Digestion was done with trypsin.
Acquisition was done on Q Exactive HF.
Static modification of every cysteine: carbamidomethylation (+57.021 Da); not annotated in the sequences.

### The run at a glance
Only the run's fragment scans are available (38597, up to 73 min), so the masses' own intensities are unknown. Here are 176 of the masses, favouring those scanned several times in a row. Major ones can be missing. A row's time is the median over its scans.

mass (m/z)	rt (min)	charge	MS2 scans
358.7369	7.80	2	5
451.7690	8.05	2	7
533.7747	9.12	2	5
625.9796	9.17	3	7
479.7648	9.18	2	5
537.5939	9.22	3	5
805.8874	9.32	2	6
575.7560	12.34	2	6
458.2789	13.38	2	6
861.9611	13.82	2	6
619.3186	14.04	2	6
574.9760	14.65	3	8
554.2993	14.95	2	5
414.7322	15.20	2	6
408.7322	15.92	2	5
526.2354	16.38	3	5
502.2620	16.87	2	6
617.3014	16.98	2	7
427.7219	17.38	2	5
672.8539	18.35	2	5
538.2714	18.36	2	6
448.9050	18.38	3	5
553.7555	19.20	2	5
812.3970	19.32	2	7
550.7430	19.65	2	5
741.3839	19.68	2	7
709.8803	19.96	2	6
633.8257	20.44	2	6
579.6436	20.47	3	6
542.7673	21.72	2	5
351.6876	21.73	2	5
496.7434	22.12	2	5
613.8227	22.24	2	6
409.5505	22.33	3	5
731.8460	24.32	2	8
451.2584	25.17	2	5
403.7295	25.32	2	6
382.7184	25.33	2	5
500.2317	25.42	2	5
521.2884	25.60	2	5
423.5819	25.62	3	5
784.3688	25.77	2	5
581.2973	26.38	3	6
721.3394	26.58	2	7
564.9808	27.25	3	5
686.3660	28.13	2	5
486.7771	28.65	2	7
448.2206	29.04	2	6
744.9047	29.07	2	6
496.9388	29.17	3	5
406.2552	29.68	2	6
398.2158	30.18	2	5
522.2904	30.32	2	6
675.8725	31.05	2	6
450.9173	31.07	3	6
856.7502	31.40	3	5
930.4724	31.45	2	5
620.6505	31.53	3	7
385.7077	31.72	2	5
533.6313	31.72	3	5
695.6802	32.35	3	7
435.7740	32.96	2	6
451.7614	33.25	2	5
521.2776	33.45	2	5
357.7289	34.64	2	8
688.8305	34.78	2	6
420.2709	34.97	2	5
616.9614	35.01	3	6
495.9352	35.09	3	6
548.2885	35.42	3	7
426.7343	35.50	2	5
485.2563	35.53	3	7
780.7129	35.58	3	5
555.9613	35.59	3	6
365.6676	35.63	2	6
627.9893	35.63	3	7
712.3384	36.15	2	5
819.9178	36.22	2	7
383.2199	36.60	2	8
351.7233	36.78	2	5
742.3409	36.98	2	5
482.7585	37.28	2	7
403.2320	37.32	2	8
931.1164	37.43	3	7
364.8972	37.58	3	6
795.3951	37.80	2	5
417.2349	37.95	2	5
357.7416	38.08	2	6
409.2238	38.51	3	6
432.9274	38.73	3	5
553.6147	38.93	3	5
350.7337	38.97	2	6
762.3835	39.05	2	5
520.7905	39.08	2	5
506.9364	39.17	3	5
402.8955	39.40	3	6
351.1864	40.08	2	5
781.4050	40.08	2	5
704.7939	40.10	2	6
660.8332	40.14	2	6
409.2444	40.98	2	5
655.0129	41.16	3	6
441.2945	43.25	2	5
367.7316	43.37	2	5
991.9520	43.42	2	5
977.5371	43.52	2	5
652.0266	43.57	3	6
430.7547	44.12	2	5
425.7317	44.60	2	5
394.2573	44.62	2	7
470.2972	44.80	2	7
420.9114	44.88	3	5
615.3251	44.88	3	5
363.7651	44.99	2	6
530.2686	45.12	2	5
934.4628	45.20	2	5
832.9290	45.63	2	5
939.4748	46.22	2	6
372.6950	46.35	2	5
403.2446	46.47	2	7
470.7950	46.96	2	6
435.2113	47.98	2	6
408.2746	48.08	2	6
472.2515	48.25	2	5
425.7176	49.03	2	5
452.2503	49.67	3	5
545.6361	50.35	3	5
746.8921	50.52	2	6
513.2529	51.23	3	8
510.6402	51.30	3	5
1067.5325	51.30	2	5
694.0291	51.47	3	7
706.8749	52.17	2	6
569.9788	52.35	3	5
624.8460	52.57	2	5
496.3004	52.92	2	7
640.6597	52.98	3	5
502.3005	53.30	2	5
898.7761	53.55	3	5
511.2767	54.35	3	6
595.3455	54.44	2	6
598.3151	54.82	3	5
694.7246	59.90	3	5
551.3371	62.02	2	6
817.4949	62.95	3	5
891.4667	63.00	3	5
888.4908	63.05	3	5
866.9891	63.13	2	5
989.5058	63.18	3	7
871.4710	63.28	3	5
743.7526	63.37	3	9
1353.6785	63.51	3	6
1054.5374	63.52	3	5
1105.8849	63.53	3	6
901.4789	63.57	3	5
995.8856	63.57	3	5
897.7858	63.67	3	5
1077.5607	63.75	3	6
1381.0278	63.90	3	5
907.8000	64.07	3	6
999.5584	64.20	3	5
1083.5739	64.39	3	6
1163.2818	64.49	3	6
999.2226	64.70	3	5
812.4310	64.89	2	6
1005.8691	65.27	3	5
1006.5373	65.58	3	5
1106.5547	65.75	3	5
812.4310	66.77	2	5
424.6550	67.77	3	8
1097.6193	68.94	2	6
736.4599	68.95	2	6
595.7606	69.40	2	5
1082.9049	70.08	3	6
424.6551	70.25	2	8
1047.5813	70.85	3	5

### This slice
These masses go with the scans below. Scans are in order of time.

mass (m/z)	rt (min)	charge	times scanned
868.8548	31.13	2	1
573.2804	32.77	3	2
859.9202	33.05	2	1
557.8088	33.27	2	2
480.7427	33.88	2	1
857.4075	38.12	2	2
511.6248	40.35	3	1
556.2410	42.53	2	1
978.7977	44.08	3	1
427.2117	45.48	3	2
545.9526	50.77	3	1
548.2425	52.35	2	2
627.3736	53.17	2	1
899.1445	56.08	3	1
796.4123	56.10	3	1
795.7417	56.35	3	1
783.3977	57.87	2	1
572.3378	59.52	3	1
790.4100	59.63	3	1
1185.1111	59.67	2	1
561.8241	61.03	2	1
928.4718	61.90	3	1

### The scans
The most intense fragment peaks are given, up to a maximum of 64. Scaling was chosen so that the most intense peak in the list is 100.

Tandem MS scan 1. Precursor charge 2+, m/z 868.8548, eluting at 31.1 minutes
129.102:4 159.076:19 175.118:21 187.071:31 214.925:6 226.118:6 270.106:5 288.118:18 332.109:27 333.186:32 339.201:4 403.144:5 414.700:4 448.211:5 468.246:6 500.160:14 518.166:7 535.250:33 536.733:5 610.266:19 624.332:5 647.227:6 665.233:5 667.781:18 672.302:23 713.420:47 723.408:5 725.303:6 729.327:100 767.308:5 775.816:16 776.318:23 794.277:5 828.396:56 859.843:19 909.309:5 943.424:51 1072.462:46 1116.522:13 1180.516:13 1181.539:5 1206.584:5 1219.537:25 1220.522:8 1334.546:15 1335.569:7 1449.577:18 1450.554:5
What it could be:
  DATN[Deamidated]DFEDVGHSDSAR (confident)
Peak labels: 159.076 a(2), 175.118 y(1), 187.071 b(2), 270.106 b(3)-H2O, 288.118 b(3), 332.109 TN[Deamidated]D internal, 333.186 y(3), 403.144 b(4), 414.700 y(8)++, 448.211 y(4), 500.160 b(5)-H2O, 518.166 b(5), 535.250 y(5), 536.733 y(10)++, 610.266 y(11)++, 647.227 b(6)-H2O, 665.233 b(6), 667.781 y(12)++, 672.302 y(6), 725.303 y(13)++, 729.327 y(7), 767.308 y(14)-NH3++, 775.816 y(14)++, 776.318 y(14)++ 13C, 794.277 b(7), 828.396 y(8), 859.843 parent-H2O++, 909.309 b(8), 943.424 y(9), 1072.462 y(10), 1219.537 y(11), 1334.546 y(12), 1449.577 y(13)

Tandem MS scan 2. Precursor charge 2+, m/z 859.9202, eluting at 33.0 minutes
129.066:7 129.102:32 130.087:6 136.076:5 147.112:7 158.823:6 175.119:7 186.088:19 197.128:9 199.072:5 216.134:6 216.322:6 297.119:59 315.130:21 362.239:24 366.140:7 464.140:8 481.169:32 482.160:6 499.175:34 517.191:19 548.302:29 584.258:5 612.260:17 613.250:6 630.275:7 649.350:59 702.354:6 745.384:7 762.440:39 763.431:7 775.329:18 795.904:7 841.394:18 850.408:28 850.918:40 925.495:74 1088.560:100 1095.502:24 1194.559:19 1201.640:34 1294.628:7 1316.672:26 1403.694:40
What it could be:
  EGQSDIYYITGESKK as its M+1 isotope (confident)
Peak labels: 129.102 y(1)-H2O, 130.087 y(1)-NH3, 136.076 Y immonium, 147.112 y(1), 186.088 GQ internal, 216.134 SK internal, 297.119 b(3)-H2O, 315.130 b(3), 362.239 y(3), 499.175 b(5)-H2O, 517.191 b(5), 548.302 y(5), 612.260 b(6)-H2O, 613.250 b(6)-NH3, 630.275 b(6), 649.350 y(6), 702.354 y(12)++, 762.440 y(7), 775.329 b(7)-H2O, 850.408 parent-H2O++, 925.495 y(8), 1088.560 y(9), 1201.640 y(10), 1316.672 y(11), 1403.694 y(12)

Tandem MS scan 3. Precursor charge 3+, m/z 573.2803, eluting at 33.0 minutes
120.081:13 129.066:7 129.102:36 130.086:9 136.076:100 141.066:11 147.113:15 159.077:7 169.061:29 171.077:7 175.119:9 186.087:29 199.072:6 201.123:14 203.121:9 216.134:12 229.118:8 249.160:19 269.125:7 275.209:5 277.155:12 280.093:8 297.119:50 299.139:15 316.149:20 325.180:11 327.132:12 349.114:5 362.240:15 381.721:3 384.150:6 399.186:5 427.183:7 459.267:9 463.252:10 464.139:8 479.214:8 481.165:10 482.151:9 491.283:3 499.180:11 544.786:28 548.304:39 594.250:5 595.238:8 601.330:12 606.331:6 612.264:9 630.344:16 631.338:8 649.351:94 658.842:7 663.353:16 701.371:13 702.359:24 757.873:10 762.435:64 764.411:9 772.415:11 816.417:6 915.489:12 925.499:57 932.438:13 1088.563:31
What it could be:
  EGQSDIYYITGESKK (confident)
Peak labels: 129.102 y(1)-H2O, 130.086 y(1)-NH3, 136.076 Y immonium, 147.113 y(1), 159.077 a(2), 169.061 b(2)-H2O, 186.087 GQ internal, 201.123 DI-CO internal, 216.134 SK internal, 229.118 DI internal, 249.160 IY-CO internal, 275.209 y(2), 277.155 IY internal, 297.119 b(3)-H2O, 299.139 YY-CO internal, 316.149 SDI internal, 325.180 y(6)++, 327.132 YY internal, 362.240 y(3), 381.721 y(7)++, 384.150 b(4)-H2O, 463.252 y(8)++, 479.214 SDIY internal, 491.283 y(4), 499.180 b(5)-H2O, 544.786 y(9)++, 548.304 y(5), 601.330 y(10)++, 612.264 b(6)-H2O, 631.338 y(6)-H2O, 649.351 y(6), 658.842 y(11)++, 702.359 y(12)++, 757.873 y(13)-NH3++, 762.435 y(7), 925.499 y(8), 1088.563 y(9)

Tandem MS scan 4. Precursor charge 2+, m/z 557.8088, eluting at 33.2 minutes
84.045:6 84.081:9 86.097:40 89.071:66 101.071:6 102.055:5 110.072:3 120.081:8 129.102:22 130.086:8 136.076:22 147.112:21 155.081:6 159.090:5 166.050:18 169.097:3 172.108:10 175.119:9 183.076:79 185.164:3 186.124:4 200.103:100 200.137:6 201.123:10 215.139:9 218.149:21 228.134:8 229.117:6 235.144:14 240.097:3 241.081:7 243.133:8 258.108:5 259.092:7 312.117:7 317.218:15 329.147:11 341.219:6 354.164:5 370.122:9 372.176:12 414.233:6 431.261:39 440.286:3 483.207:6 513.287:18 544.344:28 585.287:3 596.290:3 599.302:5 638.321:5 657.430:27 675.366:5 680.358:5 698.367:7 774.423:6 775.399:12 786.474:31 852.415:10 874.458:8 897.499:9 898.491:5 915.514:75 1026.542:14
What it could be:
  AQEELINVAK (confident)
Peak labels: 84.045 E-H2O immonium, 84.081 K-NH3 immonium, 86.097 L/I immonium, 101.071 Q immonium, 102.055 E immonium, 129.102 y(1)-H2O, 130.086 y(1)-NH3, 147.112 y(1), 172.108 a(2), 183.076 b(2)-NH3, 200.103 b(2), 200.137 y(2)-H2O, 201.123 y(2)-NH3, 215.139 EL-CO internal, 218.149 y(2), 228.134 IN internal, 240.097 QE-H2O internal, 241.081 EE-H2O internal, 243.133 EL internal, 258.108 QE internal, 259.092 EE internal, 312.117 b(3)-NH3, 317.218 y(3), 329.147 b(3), 341.219 LIN internal, 354.164 EEL-H2O internal, 372.176 EEL internal, 414.233 y(4)-NH3, 431.261 y(4), 440.286 LINV internal, 513.287 y(9)-H2O++, 544.344 y(5), 657.430 y(6), 786.474 y(7), 897.499 y(8)-H2O, 898.491 y(8)-NH3, 915.514 y(8), 1026.542 y(9)-NH3

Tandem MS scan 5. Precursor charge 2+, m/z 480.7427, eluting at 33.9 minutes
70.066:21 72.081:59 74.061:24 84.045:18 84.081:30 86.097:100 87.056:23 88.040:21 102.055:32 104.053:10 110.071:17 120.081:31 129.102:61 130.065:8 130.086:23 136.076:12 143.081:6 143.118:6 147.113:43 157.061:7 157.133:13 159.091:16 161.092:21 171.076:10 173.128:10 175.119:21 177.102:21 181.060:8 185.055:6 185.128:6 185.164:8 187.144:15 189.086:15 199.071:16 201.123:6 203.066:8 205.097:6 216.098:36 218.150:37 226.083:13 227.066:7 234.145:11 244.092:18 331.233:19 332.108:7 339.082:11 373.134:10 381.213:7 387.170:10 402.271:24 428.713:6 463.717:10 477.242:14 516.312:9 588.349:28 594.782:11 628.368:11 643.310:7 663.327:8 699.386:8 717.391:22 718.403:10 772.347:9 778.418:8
What it could be:
  NEEWALAK (probable)
Peak labels: 84.045 E-H2O immonium, 84.081 K-NH3 immonium, 86.097 L/I immonium, 87.056 a(1), 102.055 E immonium, 129.102 y(1)-H2O, 130.086 y(1)-NH3, 147.113 y(1), 159.091 W immonium, 201.123 y(2)-NH3, 216.098 a(2), 218.150 y(2), 226.083 b(2)-H2O, 227.066 b(2)-NH3, 244.092 b(2), 331.233 y(3), 373.134 b(3), 402.271 y(4), 588.349 y(5), 699.386 y(6)-H2O, 717.391 y(6)

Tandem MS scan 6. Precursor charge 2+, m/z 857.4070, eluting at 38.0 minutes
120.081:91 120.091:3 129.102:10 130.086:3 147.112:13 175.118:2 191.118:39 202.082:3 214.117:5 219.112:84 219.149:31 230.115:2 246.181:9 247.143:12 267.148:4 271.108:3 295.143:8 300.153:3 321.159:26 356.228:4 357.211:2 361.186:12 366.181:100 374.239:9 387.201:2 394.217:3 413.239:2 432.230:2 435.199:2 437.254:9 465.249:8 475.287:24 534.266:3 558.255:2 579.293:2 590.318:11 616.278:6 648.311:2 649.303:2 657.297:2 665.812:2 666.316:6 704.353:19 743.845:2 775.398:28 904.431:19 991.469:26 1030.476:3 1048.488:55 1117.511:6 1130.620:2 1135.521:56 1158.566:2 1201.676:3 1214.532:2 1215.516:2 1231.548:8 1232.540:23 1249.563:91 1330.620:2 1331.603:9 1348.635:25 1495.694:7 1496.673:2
What it could be:
  AFFVNSGSEANDTQVK (confident)
Peak labels: 120.081 F immonium, 129.102 y(1)-H2O, 130.086 y(1)-NH3, 147.112 y(1), 191.118 a(2), 202.082 NS internal, 214.117 VN internal, 219.112 b(2), 219.149 FV-CO internal, 230.115 TQ internal, 246.181 y(2), 247.143 FV internal, 267.148 FF-CO internal, 295.143 FF internal, 356.228 y(3)-H2O, 357.211 y(3)-NH3, 361.186 FVN internal, 366.181 b(3), 374.239 y(3), 437.254 a(4), 465.249 b(4), 475.287 y(4), 579.293 b(5), 590.318 y(5), 616.278 y(12)-H2O++, 648.311 b(6)-H2O, 649.303 b(6)-NH3, 665.812 y(13)-H2O++, 704.353 y(6), 775.398 y(7), 904.431 y(8), 991.469 y(9), 1030.476 y(10)-H2O, 1048.488 y(10), 1117.511 y(11)-H2O, 1135.521 y(11), 1231.548 y(12)-H2O, 1232.540 y(12)-NH3, 1249.563 y(12), 1330.620 y(13)-H2O, 1331.603 y(13)-NH3, 1348.635 y(13), 1495.694 y(14)

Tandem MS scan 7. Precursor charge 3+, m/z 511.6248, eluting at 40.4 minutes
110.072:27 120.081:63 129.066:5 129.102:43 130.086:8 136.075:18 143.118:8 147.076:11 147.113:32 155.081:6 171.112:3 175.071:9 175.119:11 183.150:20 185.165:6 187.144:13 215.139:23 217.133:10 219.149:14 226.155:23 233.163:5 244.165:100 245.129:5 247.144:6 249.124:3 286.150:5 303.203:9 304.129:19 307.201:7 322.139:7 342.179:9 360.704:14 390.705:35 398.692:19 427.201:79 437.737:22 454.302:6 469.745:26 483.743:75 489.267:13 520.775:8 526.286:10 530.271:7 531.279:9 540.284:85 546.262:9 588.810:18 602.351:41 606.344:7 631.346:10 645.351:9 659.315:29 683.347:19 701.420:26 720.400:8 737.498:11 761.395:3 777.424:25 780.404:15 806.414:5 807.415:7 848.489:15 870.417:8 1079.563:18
What it could be:
  REPFEHGLLPIPK (confident)
Peak labels: 110.072 H immonium, 120.081 F immonium, 129.102 y(1)-H2O, 130.086 y(1)-NH3, 143.118 GL-CO internal, 147.113 y(1), 171.112 GL internal, 217.133 PF-CO internal, 226.155 y(2)-H2O, 244.165 y(2), 245.129 PF internal, 286.150 b(2), 398.692 b(6)++, 427.201 b(7)++, 454.302 y(4), 483.743 b(8)++, 530.271 b(4), 531.279 b(9)-H2O++, 540.284 b(9)++, 588.810 b(10)++, 645.351 b(11)++, 659.315 b(5), 737.498 y(7), 1079.563 b(9)

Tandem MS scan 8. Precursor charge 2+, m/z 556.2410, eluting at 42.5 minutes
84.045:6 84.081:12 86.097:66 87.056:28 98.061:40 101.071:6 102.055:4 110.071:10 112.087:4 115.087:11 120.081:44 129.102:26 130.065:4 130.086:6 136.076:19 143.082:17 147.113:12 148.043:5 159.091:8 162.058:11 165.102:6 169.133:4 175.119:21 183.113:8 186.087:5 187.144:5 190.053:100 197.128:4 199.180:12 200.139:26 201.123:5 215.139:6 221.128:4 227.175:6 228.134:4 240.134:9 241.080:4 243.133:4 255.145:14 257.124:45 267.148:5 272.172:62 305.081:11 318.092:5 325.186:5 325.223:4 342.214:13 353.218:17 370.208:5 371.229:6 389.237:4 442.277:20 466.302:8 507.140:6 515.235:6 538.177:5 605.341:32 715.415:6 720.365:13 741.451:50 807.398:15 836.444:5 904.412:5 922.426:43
What it could be:
  [Acetyl]-M[Oxidation]DSDYGIPR (confident)
Peak labels: 86.097 L/I immonium, 112.087 R-NH3 immonium, 136.076 Y immonium, 162.058 a(1), 175.119 y(1), 190.053 b(1), 241.080 b(2)-CH4SO, 255.145 y(2)-NH3, 272.172 y(2), 305.081 b(2), 318.092 DSD internal, 442.277 y(4), 507.140 b(4), 605.341 y(5), 720.365 y(6), 807.398 y(7), 904.412 y(8)-H2O, 922.426 y(8)

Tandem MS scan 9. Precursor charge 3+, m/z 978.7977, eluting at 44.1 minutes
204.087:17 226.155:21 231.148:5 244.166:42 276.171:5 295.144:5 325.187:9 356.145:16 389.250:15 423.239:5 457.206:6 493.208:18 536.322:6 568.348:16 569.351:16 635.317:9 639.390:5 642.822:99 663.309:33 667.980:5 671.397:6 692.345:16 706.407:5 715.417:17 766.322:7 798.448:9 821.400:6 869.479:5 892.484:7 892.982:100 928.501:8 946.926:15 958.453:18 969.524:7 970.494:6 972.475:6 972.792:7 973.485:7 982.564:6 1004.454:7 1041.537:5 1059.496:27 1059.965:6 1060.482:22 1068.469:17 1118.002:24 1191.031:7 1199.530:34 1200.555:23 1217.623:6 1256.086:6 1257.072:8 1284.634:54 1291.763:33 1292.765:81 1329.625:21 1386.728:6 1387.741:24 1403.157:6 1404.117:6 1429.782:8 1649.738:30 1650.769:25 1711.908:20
What it could be:
  KFFIYVQDYNESDPKTHEGMDLTR as its M+1 isotope (confident)
Peak labels: 226.155 PK internal, 276.171 b(2), 295.144 FF internal, 389.250 y(3), 423.239 b(3), 536.322 b(4), 635.317 y(5), 642.822 y(11)++, 692.345 y(6), 798.448 b(6), 946.926 y(16)++, 958.453 y(8), 972.475 parent-H2O+++, 972.792 parent-NH3+++, 1004.454 y(17)++, 1041.537 b(8), 1059.496 y(9), 1059.965 y(18)-NH3++, 1068.469 y(18)++, 1118.002 y(19)++, 1191.031 y(20)-NH3++, 1199.530 y(20)++, 1256.086 y(21)++, 1284.634 y(11), 1329.625 b(22)++, 1403.157 y(23)++, 1649.738 b(13)

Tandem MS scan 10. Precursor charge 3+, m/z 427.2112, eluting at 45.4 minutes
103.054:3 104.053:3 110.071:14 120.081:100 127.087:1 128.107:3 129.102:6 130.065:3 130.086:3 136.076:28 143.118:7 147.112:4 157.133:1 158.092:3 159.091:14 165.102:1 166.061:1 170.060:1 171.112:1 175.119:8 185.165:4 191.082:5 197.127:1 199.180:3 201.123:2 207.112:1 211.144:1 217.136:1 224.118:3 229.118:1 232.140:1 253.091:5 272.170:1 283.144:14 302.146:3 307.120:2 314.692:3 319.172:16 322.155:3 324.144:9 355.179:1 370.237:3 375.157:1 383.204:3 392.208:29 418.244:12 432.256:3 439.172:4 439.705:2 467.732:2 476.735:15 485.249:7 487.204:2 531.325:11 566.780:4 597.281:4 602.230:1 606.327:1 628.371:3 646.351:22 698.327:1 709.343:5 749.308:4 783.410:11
What it could be:
  FYWHDIVSGR (confident)
Peak labels: 110.071 H immonium, 120.081 F immonium, 136.076 Y immonium, 158.092 y(1)-NH3, 159.091 W immonium, 175.119 y(1), 201.123 DI-CO internal, 229.118 DI internal, 232.140 y(2), 253.091 HD internal, 283.144 a(2), 302.146 y(3)-NH3, 319.172 y(3), 324.144 WH internal, 375.157 b(5)++, 383.204 y(7)-H2O++, 392.208 y(7)++, 418.244 y(4), 439.172 WHD internal, 476.735 y(8)-NH3++, 485.249 y(8)++, 531.325 y(5), 566.780 y(9)++, 646.351 y(6), 749.308 b(5), 783.410 y(7)

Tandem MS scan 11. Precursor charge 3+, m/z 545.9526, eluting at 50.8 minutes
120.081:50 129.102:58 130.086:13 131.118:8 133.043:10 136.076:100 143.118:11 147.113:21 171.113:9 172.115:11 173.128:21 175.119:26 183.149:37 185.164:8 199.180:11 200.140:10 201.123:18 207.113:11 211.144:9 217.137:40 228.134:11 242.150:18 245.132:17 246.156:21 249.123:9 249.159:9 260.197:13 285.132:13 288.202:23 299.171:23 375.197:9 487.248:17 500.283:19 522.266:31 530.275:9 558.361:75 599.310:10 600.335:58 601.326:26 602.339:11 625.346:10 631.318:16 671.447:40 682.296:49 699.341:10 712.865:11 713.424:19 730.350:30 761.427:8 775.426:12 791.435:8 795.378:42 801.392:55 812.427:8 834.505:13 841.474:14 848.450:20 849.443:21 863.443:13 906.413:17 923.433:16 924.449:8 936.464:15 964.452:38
What it could be:
  KAATDILQLCFEAR (probable)
Peak labels: 120.081 F immonium, 133.043 C(cam) immonium, 175.119 y(1), 200.140 b(2), 246.156 y(2), 375.197 y(3), 487.248 b(5), 522.266 y(4), 600.335 b(6), 682.296 y(5), 713.424 b(7), 795.378 y(6), 841.474 b(8), 906.413 y(7)-NH3, 923.433 y(7)

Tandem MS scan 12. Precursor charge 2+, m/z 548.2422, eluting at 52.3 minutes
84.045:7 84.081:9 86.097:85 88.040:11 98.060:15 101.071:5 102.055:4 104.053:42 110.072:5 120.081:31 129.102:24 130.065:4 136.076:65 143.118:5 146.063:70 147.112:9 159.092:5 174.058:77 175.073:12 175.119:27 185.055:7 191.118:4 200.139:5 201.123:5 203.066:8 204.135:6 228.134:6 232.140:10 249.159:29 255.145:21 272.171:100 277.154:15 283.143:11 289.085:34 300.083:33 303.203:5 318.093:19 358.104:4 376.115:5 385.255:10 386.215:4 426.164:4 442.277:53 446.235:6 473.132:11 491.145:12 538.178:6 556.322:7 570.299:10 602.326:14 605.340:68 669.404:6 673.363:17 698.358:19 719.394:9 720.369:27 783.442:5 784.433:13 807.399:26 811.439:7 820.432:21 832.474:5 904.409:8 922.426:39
Compared with scan 8, this peptide measures about 16.00 Da lighter. Shared peaks include that scan's y(1), y(2), y(4), y(5), y(6), y(7) and y(8). Shifted by that mass: scan 8's b(1) to 174.058, b(2) to 289.085, b(4) to 491.145.
What it could be:
  [Acetyl]-MDSDYGIPR (confident)
Peak labels: 86.097 L/I immonium, 88.040 D immonium, 104.053 M immonium, 136.076 Y immonium, 146.063 a(1), 174.058 b(1), 175.073 DS-CO internal, 175.119 y(1), 185.055 DS-H2O internal, 203.066 DS internal, 255.145 y(2)-NH3, 272.171 y(2), 289.085 b(2), 300.083 DSD-H2O internal, 318.093 DSD internal, 358.104 b(3)-H2O, 376.115 b(3), 385.255 y(3), 442.277 y(4), 473.132 b(4)-H2O, 491.145 b(4), 605.340 y(5), 720.369 y(6), 807.399 y(7), 904.409 y(8)-H2O, 922.426 y(8)
Probable co-eluting peptide: YLFAGVVDGR [z=2] - 232.140 y(2), 277.154 b(2), 446.235 y(4), 602.326 y(6), 673.363 y(7), 820.432 y(8)

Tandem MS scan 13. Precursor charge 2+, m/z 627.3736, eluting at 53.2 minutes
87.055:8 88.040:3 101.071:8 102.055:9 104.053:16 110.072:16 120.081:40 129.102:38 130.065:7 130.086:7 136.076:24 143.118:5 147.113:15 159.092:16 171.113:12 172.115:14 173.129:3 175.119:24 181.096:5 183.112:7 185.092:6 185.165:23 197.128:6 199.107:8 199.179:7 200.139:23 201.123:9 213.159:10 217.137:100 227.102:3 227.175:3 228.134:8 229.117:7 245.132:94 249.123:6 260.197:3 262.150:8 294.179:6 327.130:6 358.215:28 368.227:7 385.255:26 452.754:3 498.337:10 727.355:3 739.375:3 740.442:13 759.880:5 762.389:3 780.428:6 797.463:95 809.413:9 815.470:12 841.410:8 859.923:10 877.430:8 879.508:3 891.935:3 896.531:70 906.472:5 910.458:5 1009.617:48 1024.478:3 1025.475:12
What it could be:
  MIIVGNQLPLR (confident)
Peak labels: 87.055 N immonium, 101.071 Q immonium, 104.053 M immonium, 175.119 y(1), 185.165 IV-CO internal, 199.179 II-CO internal, 213.159 IV internal, 217.137 a(2), 227.175 II internal, 245.132 b(2), 358.215 b(3), 368.227 y(3)-NH3, 385.255 y(3), 498.337 y(4), 739.375 b(7)-NH3, 740.442 y(6), 780.428 y(7)-NH3, 797.463 y(7), 879.508 y(8)-NH3, 896.531 y(8), 1009.617 y(9)

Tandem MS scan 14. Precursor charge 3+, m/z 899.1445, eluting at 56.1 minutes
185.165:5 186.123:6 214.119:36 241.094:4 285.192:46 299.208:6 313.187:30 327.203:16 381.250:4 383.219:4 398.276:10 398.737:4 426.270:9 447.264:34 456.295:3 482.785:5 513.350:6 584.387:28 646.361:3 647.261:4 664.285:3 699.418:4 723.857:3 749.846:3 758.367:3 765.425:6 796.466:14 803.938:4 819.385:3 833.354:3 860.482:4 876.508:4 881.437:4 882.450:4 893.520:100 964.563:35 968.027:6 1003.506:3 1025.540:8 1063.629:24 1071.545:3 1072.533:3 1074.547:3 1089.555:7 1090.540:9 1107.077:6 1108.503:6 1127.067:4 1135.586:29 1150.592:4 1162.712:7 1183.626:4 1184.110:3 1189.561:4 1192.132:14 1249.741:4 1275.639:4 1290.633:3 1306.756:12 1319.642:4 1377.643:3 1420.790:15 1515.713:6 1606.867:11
What it could be:
  VGGVIGYDNTLWNGSVVAPPDAPLRK (confident)
Peak labels: 186.123 a(3), 214.119 b(3), 285.192 a(4), 313.187 b(4), 327.203 GGVI internal, 398.276 a(5), 398.737 y(7)++, 426.270 b(5), 447.264 y(8)++, 482.785 y(9)++, 513.350 y(4), 584.387 y(5), 646.361 b(7), 699.418 y(6), 796.466 y(7), 803.938 y(15)++, 860.482 y(16)++, 876.508 y(8)-NH3, 893.520 y(8), 964.563 y(9), 968.027 y(18)++, 1025.540 y(19)++, 1063.629 y(10), 1071.545 b(11)-H2O, 1072.533 b(11)-NH3, 1089.555 b(11), 1107.077 y(20)++, 1127.067 y(21)-NH3++, 1135.586 y(21)++, 1162.712 y(11), 1183.626 y(22)-NH3++, 1192.132 y(22)++, 1249.741 y(12), 1275.639 b(12), 1306.756 y(13), 1420.790 y(14), 1515.713 b(15)-H2O, 1606.867 y(15)

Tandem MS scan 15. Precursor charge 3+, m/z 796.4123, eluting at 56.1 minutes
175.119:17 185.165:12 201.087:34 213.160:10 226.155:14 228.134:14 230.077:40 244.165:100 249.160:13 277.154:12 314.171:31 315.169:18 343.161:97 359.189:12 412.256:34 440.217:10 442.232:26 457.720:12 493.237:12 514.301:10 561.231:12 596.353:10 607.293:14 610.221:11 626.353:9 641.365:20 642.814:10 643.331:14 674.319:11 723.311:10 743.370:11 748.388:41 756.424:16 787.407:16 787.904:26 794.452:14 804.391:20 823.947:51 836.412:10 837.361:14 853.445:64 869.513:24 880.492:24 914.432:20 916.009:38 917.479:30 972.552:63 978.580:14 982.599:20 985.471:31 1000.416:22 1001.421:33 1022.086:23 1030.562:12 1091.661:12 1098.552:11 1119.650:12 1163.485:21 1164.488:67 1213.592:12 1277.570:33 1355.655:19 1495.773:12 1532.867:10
What it could be:
  ASRLENQDAIDAAIINM[Oxidation]LADPK as its M+2 isotope (probable)
Peak labels: 226.155 y(2)-H2O, 244.165 y(2), 359.189 y(3), 412.256 AIIN internal, 457.720 b(8)++, 493.237 b(9)++, 607.293 b(11)++, 626.353 y(6)-CH4SO, 642.814 b(12)++, 804.391 y(7), 914.432 b(8), 917.479 y(8), 985.471 b(9), 1030.562 y(9), 1098.552 b(10), 1213.592 b(11), 1355.655 b(13)

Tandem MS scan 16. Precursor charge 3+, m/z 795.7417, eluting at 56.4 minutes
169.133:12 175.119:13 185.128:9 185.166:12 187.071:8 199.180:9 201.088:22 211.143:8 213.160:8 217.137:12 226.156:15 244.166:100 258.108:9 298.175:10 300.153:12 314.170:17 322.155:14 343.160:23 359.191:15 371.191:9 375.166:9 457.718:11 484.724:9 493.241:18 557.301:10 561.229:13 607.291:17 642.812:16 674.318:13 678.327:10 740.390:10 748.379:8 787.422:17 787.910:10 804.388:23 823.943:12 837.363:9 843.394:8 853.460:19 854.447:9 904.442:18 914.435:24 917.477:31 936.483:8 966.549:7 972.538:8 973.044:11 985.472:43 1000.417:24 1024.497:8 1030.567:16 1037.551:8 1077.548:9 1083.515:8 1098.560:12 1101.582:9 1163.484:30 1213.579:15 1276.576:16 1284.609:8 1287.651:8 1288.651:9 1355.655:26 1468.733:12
What it could be:
  ASRLENQDAIDAAIINM[Oxidation]LADPK (confident)
Peak labels: 185.128 AI internal, 187.071 DA internal, 226.156 y(2)-H2O, 244.166 y(2), 258.108 DAA internal, 300.153 DAI internal, 359.191 y(3), 371.191 AIDA internal, 375.166 INM[Oxidation] internal, 457.718 b(8)++, 484.724 b(9)-NH3++, 493.241 b(9)++, 557.301 b(5), 607.291 b(11)++, 642.812 b(12)++, 678.327 b(13)++, 740.390 y(7)-CH4SO, 804.388 y(7), 914.435 b(8), 917.477 y(8), 985.472 b(9), 1030.567 y(9), 1098.560 b(10), 1101.582 y(10), 1213.579 b(11), 1284.609 b(12), 1287.651 y(12), 1288.651 y(12) 13C, 1355.655 b(13), 1468.733 b(14)

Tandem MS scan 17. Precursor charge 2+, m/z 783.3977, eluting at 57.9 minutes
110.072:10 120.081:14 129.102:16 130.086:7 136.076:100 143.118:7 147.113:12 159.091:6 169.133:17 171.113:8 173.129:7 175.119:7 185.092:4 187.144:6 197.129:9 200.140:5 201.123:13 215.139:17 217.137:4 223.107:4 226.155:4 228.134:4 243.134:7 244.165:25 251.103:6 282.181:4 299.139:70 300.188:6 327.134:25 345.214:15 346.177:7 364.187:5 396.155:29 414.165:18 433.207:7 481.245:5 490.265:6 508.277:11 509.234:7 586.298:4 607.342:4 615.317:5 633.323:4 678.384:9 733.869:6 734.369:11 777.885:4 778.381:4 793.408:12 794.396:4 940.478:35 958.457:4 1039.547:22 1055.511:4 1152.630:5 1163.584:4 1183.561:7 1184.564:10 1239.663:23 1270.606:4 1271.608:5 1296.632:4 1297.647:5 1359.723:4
What it could be:
  YYSLVFDAVYTPK (confident)
Peak labels: 120.081 F immonium, 129.102 y(1)-H2O, 130.086 y(1)-NH3, 136.076 Y immonium, 143.118 AV-CO internal, 147.113 y(1), 171.113 AV internal, 173.129 SL-CO internal, 201.123 SL internal, 223.107 YS-CO internal, 226.155 y(2)-H2O, 244.165 y(2), 251.103 YS internal, 299.139 a(2), 327.134 b(2), 345.214 y(3), 346.177 YSL-H2O internal, 364.187 YSL internal, 396.155 b(3)-H2O, 414.165 b(3), 433.207 VFDA internal, 490.265 y(4)-H2O, 508.277 y(4), 509.234 b(4)-H2O, 607.342 y(5), 678.384 y(6), 793.408 y(7), 940.478 y(8), 1039.547 y(9), 1152.630 y(10), 1239.663 y(11)

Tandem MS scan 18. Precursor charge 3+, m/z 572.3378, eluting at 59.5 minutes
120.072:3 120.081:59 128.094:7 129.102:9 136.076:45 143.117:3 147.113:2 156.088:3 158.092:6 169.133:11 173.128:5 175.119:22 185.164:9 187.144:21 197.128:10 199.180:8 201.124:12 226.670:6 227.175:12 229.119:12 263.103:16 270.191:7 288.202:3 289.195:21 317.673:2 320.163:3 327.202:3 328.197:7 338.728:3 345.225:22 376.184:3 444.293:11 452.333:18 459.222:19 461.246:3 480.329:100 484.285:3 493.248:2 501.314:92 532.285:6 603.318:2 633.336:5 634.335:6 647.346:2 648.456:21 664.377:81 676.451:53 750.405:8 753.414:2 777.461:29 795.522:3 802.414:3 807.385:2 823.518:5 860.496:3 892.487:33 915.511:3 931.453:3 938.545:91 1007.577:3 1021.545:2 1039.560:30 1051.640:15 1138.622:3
What it could be:
  RIPIPVFDLYGVGLR (confident)
Peak labels: 120.081 F immonium, 136.076 Y immonium, 158.092 y(1)-NH3, 169.133 PV-CO internal, 175.119 y(1), 197.128 PV internal, 201.124 DL-CO internal, 229.119 DL internal, 263.103 FD internal, 270.191 b(2), 288.202 y(2), 289.195 b(5)++, 327.202 GVGL internal, 328.197 y(3)-NH3, 338.728 b(6)++, 345.225 y(3), 376.184 FDL internal, 444.293 y(4), 452.333 a(4), 459.222 PVFD internal, 480.329 b(4), 484.285 y(5)-NH3, 501.314 y(5), 647.346 y(6)-NH3, 648.456 a(6), 664.377 y(6), 676.451 b(6), 777.461 y(7), 795.522 a(7), 823.518 b(7), 892.487 y(8), 938.545 b(8), 1021.545 y(9)-H2O, 1039.560 y(9), 1138.622 y(10)

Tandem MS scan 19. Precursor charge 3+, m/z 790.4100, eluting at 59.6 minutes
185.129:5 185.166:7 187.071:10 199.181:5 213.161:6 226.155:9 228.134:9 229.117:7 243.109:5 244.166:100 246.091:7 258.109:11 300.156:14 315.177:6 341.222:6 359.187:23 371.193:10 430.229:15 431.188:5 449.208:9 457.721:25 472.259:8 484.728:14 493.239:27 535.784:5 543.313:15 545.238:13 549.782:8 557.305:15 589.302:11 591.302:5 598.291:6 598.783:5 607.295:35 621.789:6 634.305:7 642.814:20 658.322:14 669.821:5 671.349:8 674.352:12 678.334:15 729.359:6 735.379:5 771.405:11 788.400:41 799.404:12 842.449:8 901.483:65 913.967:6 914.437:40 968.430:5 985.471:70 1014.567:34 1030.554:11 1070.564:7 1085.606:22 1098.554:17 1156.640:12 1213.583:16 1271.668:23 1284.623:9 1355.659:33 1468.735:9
Relative to scan 16, this peptide measures about 16.00 Da lighter. Shared peaks include that scan's b(11), b(11)++, b(12), b(12)++, b(13), b(13)++, b(14) and y(2). Shifted by that mass: scan 16's y(7) to 788.400, y(8) to 901.483, y(9) to 1014.567, y(10) to 1085.606, y(12) to 1271.668.
What it could be:
  ASRLENQDAIDAAIINMLADPK (confident)
Peak labels: 185.129 AI internal, 187.071 DA internal, 226.155 y(2)-H2O, 228.134 IN internal, 229.117 ID internal, 243.109 NQ internal, 244.166 y(2), 246.091 NM internal, 258.109 DAA internal, 300.156 DAI internal, 315.177 b(3), 341.222 IIN internal, 371.193 AIDA internal, 430.229 y(4), 449.208 b(8)-NH3++, 457.721 b(8)++, 472.259 IINM internal, 484.728 b(9)-NH3++, 493.239 b(9)++, 543.313 y(5), 549.782 b(10)++, 557.305 b(5), 598.291 b(11)-H2O++, 598.783 b(11)-NH3++, 607.295 b(11)++, 634.305 b(12)-NH3++, 642.814 b(12)++, 669.821 b(13)-NH3++, 671.349 b(6), 674.352 y(6), 678.334 b(13)++, 788.400 y(7), 799.404 b(7), 901.483 y(8), 913.967 b(17)++, 914.437 b(8), 985.471 b(9), 1014.567 y(9), 1070.564 a(10), 1085.606 y(10), 1098.554 b(10), 1156.640 y(11), 1213.583 b(11), 1271.668 y(12), 1284.623 b(12), 1355.659 b(13), 1468.735 b(14)

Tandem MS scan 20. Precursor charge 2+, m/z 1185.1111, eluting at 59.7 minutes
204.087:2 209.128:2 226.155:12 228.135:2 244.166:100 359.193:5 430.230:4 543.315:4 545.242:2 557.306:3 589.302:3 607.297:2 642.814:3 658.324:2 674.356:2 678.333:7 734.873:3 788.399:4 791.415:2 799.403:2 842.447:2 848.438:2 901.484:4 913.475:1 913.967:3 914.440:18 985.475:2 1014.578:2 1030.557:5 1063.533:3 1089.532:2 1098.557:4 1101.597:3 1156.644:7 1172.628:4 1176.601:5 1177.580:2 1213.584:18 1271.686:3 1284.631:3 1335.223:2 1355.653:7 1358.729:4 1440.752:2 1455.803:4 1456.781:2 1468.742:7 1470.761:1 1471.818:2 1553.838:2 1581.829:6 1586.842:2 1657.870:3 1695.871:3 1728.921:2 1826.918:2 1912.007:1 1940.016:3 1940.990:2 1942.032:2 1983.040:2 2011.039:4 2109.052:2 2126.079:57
The same neutral mass as scan 19, in a different charge state and at about the same time. Recurring here: that scan's y(2), y(4), y(5), y(6), y(7), y(8), y(9) and y(11).
What it could be:
  ASRLENQDAIDAAIINMLADPK (confident)
Peak labels: 226.155 y(2)-H2O, 228.135 IN internal, 244.166 y(2), 359.193 y(3), 430.230 y(4), 543.315 y(5), 557.306 b(5), 607.297 b(11)++, 642.814 b(12)++, 674.356 y(6), 678.333 b(13)++, 734.873 b(14)++, 788.399 y(7), 791.415 b(15)++, 799.403 b(7), 848.438 b(16)++, 901.484 y(8), 913.967 b(17)++, 914.440 b(8), 985.475 b(9), 1014.578 y(9), 1063.533 b(20)++, 1098.557 b(10), 1156.644 y(11), 1176.601 parent-NH3++, 1213.584 b(11), 1284.631 b(12), 1355.653 b(13), 1440.752 a(14), 1455.803 y(14), 1468.742 b(14), 1553.838 a(15), 1581.829 b(15), 1695.871 b(16), 1826.918 b(17), 1983.040 a(19), 2011.039 b(19), 2109.052 b(20)-NH3, 2126.079 b(20)

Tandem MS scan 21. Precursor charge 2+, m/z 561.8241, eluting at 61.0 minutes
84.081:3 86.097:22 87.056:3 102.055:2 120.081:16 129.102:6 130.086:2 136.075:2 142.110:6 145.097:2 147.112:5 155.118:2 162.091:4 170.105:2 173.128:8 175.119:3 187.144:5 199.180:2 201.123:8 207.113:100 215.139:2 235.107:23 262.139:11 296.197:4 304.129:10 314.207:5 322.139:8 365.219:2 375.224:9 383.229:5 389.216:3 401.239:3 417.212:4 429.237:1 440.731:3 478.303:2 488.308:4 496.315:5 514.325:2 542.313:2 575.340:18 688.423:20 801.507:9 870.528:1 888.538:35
What it could be:
  SFSLLSLIDK (confident)
Peak labels: 84.081 K-NH3 immonium, 86.097 L/I immonium, 120.081 F immonium, 129.102 y(1)-H2O, 130.086 y(1)-NH3, 147.112 y(1), 173.128 SL-CO internal, 201.123 SL internal, 207.113 a(2), 235.107 b(2), 262.139 y(2), 296.197 SLL-H2O internal, 304.129 b(3)-H2O, 314.207 SLL internal, 322.139 b(3), 375.224 y(3), 401.239 SLLS internal, 417.212 b(4)-H2O, 429.237 SLID internal, 488.308 y(4), 575.340 y(5), 688.423 y(6), 801.507 y(7), 870.528 y(8)-H2O, 888.538 y(8)

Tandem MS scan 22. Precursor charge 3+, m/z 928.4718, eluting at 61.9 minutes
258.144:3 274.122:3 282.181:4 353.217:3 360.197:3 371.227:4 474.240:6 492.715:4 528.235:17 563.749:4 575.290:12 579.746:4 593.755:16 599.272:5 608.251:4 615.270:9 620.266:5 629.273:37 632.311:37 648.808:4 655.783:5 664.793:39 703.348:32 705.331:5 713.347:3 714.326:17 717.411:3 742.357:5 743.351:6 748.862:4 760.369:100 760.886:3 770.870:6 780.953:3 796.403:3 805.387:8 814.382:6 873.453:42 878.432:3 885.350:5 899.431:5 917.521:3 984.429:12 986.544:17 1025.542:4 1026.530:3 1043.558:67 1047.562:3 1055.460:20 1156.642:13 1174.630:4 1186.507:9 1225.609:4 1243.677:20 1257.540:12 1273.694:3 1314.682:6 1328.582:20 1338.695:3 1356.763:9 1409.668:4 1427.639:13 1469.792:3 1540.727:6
What it could be:
  LSHDTDSEVAMAAVISLGLIGAGTNNAR (likely)
  LSHDSDTEVAMAAVISLGLIGAGTNNAR (unlikely)
Another sequence also explains some of the peaks.
Peak labels (first sequence): 258.144 SLG internal, 274.122 AMA internal, 360.197 y(3), 371.227 AVIS internal, 474.240 y(4), 492.715 b(9)++, 528.235 b(10)++, 575.290 y(5), 593.755 b(11)++, 620.266 b(12)-H2O++, 629.273 b(12)++, 632.311 y(6), 655.783 b(13)-H2O++, 664.793 b(13)++, 703.348 y(7), 705.331 b(14)-H2O++, 714.326 b(14)++, 742.357 y(8)-H2O, 743.351 y(8)-NH3, 760.369 y(8), 770.870 b(15)++, 805.387 b(16)-H2O++, 814.382 b(16)++, 873.453 y(9), 885.350 b(8), 899.431 b(18)++, 984.429 b(9), 986.544 y(10), 1025.542 y(11)-H2O, 1026.530 y(11)-NH3, 1043.558 y(11), 1055.460 b(10), 1156.642 y(12), 1186.507 b(11), 1243.677 y(13), 1257.540 b(12), 1328.582 b(13), 1356.763 y(14), 1427.639 b(14), 1540.727 b(15)

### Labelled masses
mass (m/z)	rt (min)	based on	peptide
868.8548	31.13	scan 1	DATN[Deamidated]DFEDVGHSDSAR
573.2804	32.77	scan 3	EGQSDIYYITGESKK
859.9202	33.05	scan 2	EGQSDIYYITGESKK as its M+1 isotope
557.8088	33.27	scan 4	AQEELINVAK
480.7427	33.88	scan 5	NEEWALAK
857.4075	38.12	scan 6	AFFVNSGSEANDTQVK
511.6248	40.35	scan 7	REPFEHGLLPIPK
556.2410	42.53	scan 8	[Acetyl]-M[Oxidation]DSDYGIPR
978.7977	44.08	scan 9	KFFIYVQDYNESDPKTHEGMDLTR as its M+1 isotope
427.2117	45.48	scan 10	FYWHDIVSGR
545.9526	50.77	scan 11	KAATDILQLCFEAR
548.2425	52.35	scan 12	[Acetyl]-MDSDYGIPR
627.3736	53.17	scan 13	MIIVGNQLPLR
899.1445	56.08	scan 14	VGGVIGYDNTLWNGSVVAPPDAPLRK
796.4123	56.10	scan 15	ASRLENQDAIDAAIINM[Oxidation]LADPK as its M+2 isotope
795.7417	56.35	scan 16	ASRLENQDAIDAAIINM[Oxidation]LADPK
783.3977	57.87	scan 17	YYSLVFDAVYTPK
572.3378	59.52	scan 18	RIPIPVFDLYGVGLR
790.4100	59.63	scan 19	ASRLENQDAIDAAIINMLADPK
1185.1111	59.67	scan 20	ASRLENQDAIDAAIINMLADPK
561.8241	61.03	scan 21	SFSLLSLIDK
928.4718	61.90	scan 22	LSHDTDSEVAMAAVISLGLIGAGTNNAR (uncertain)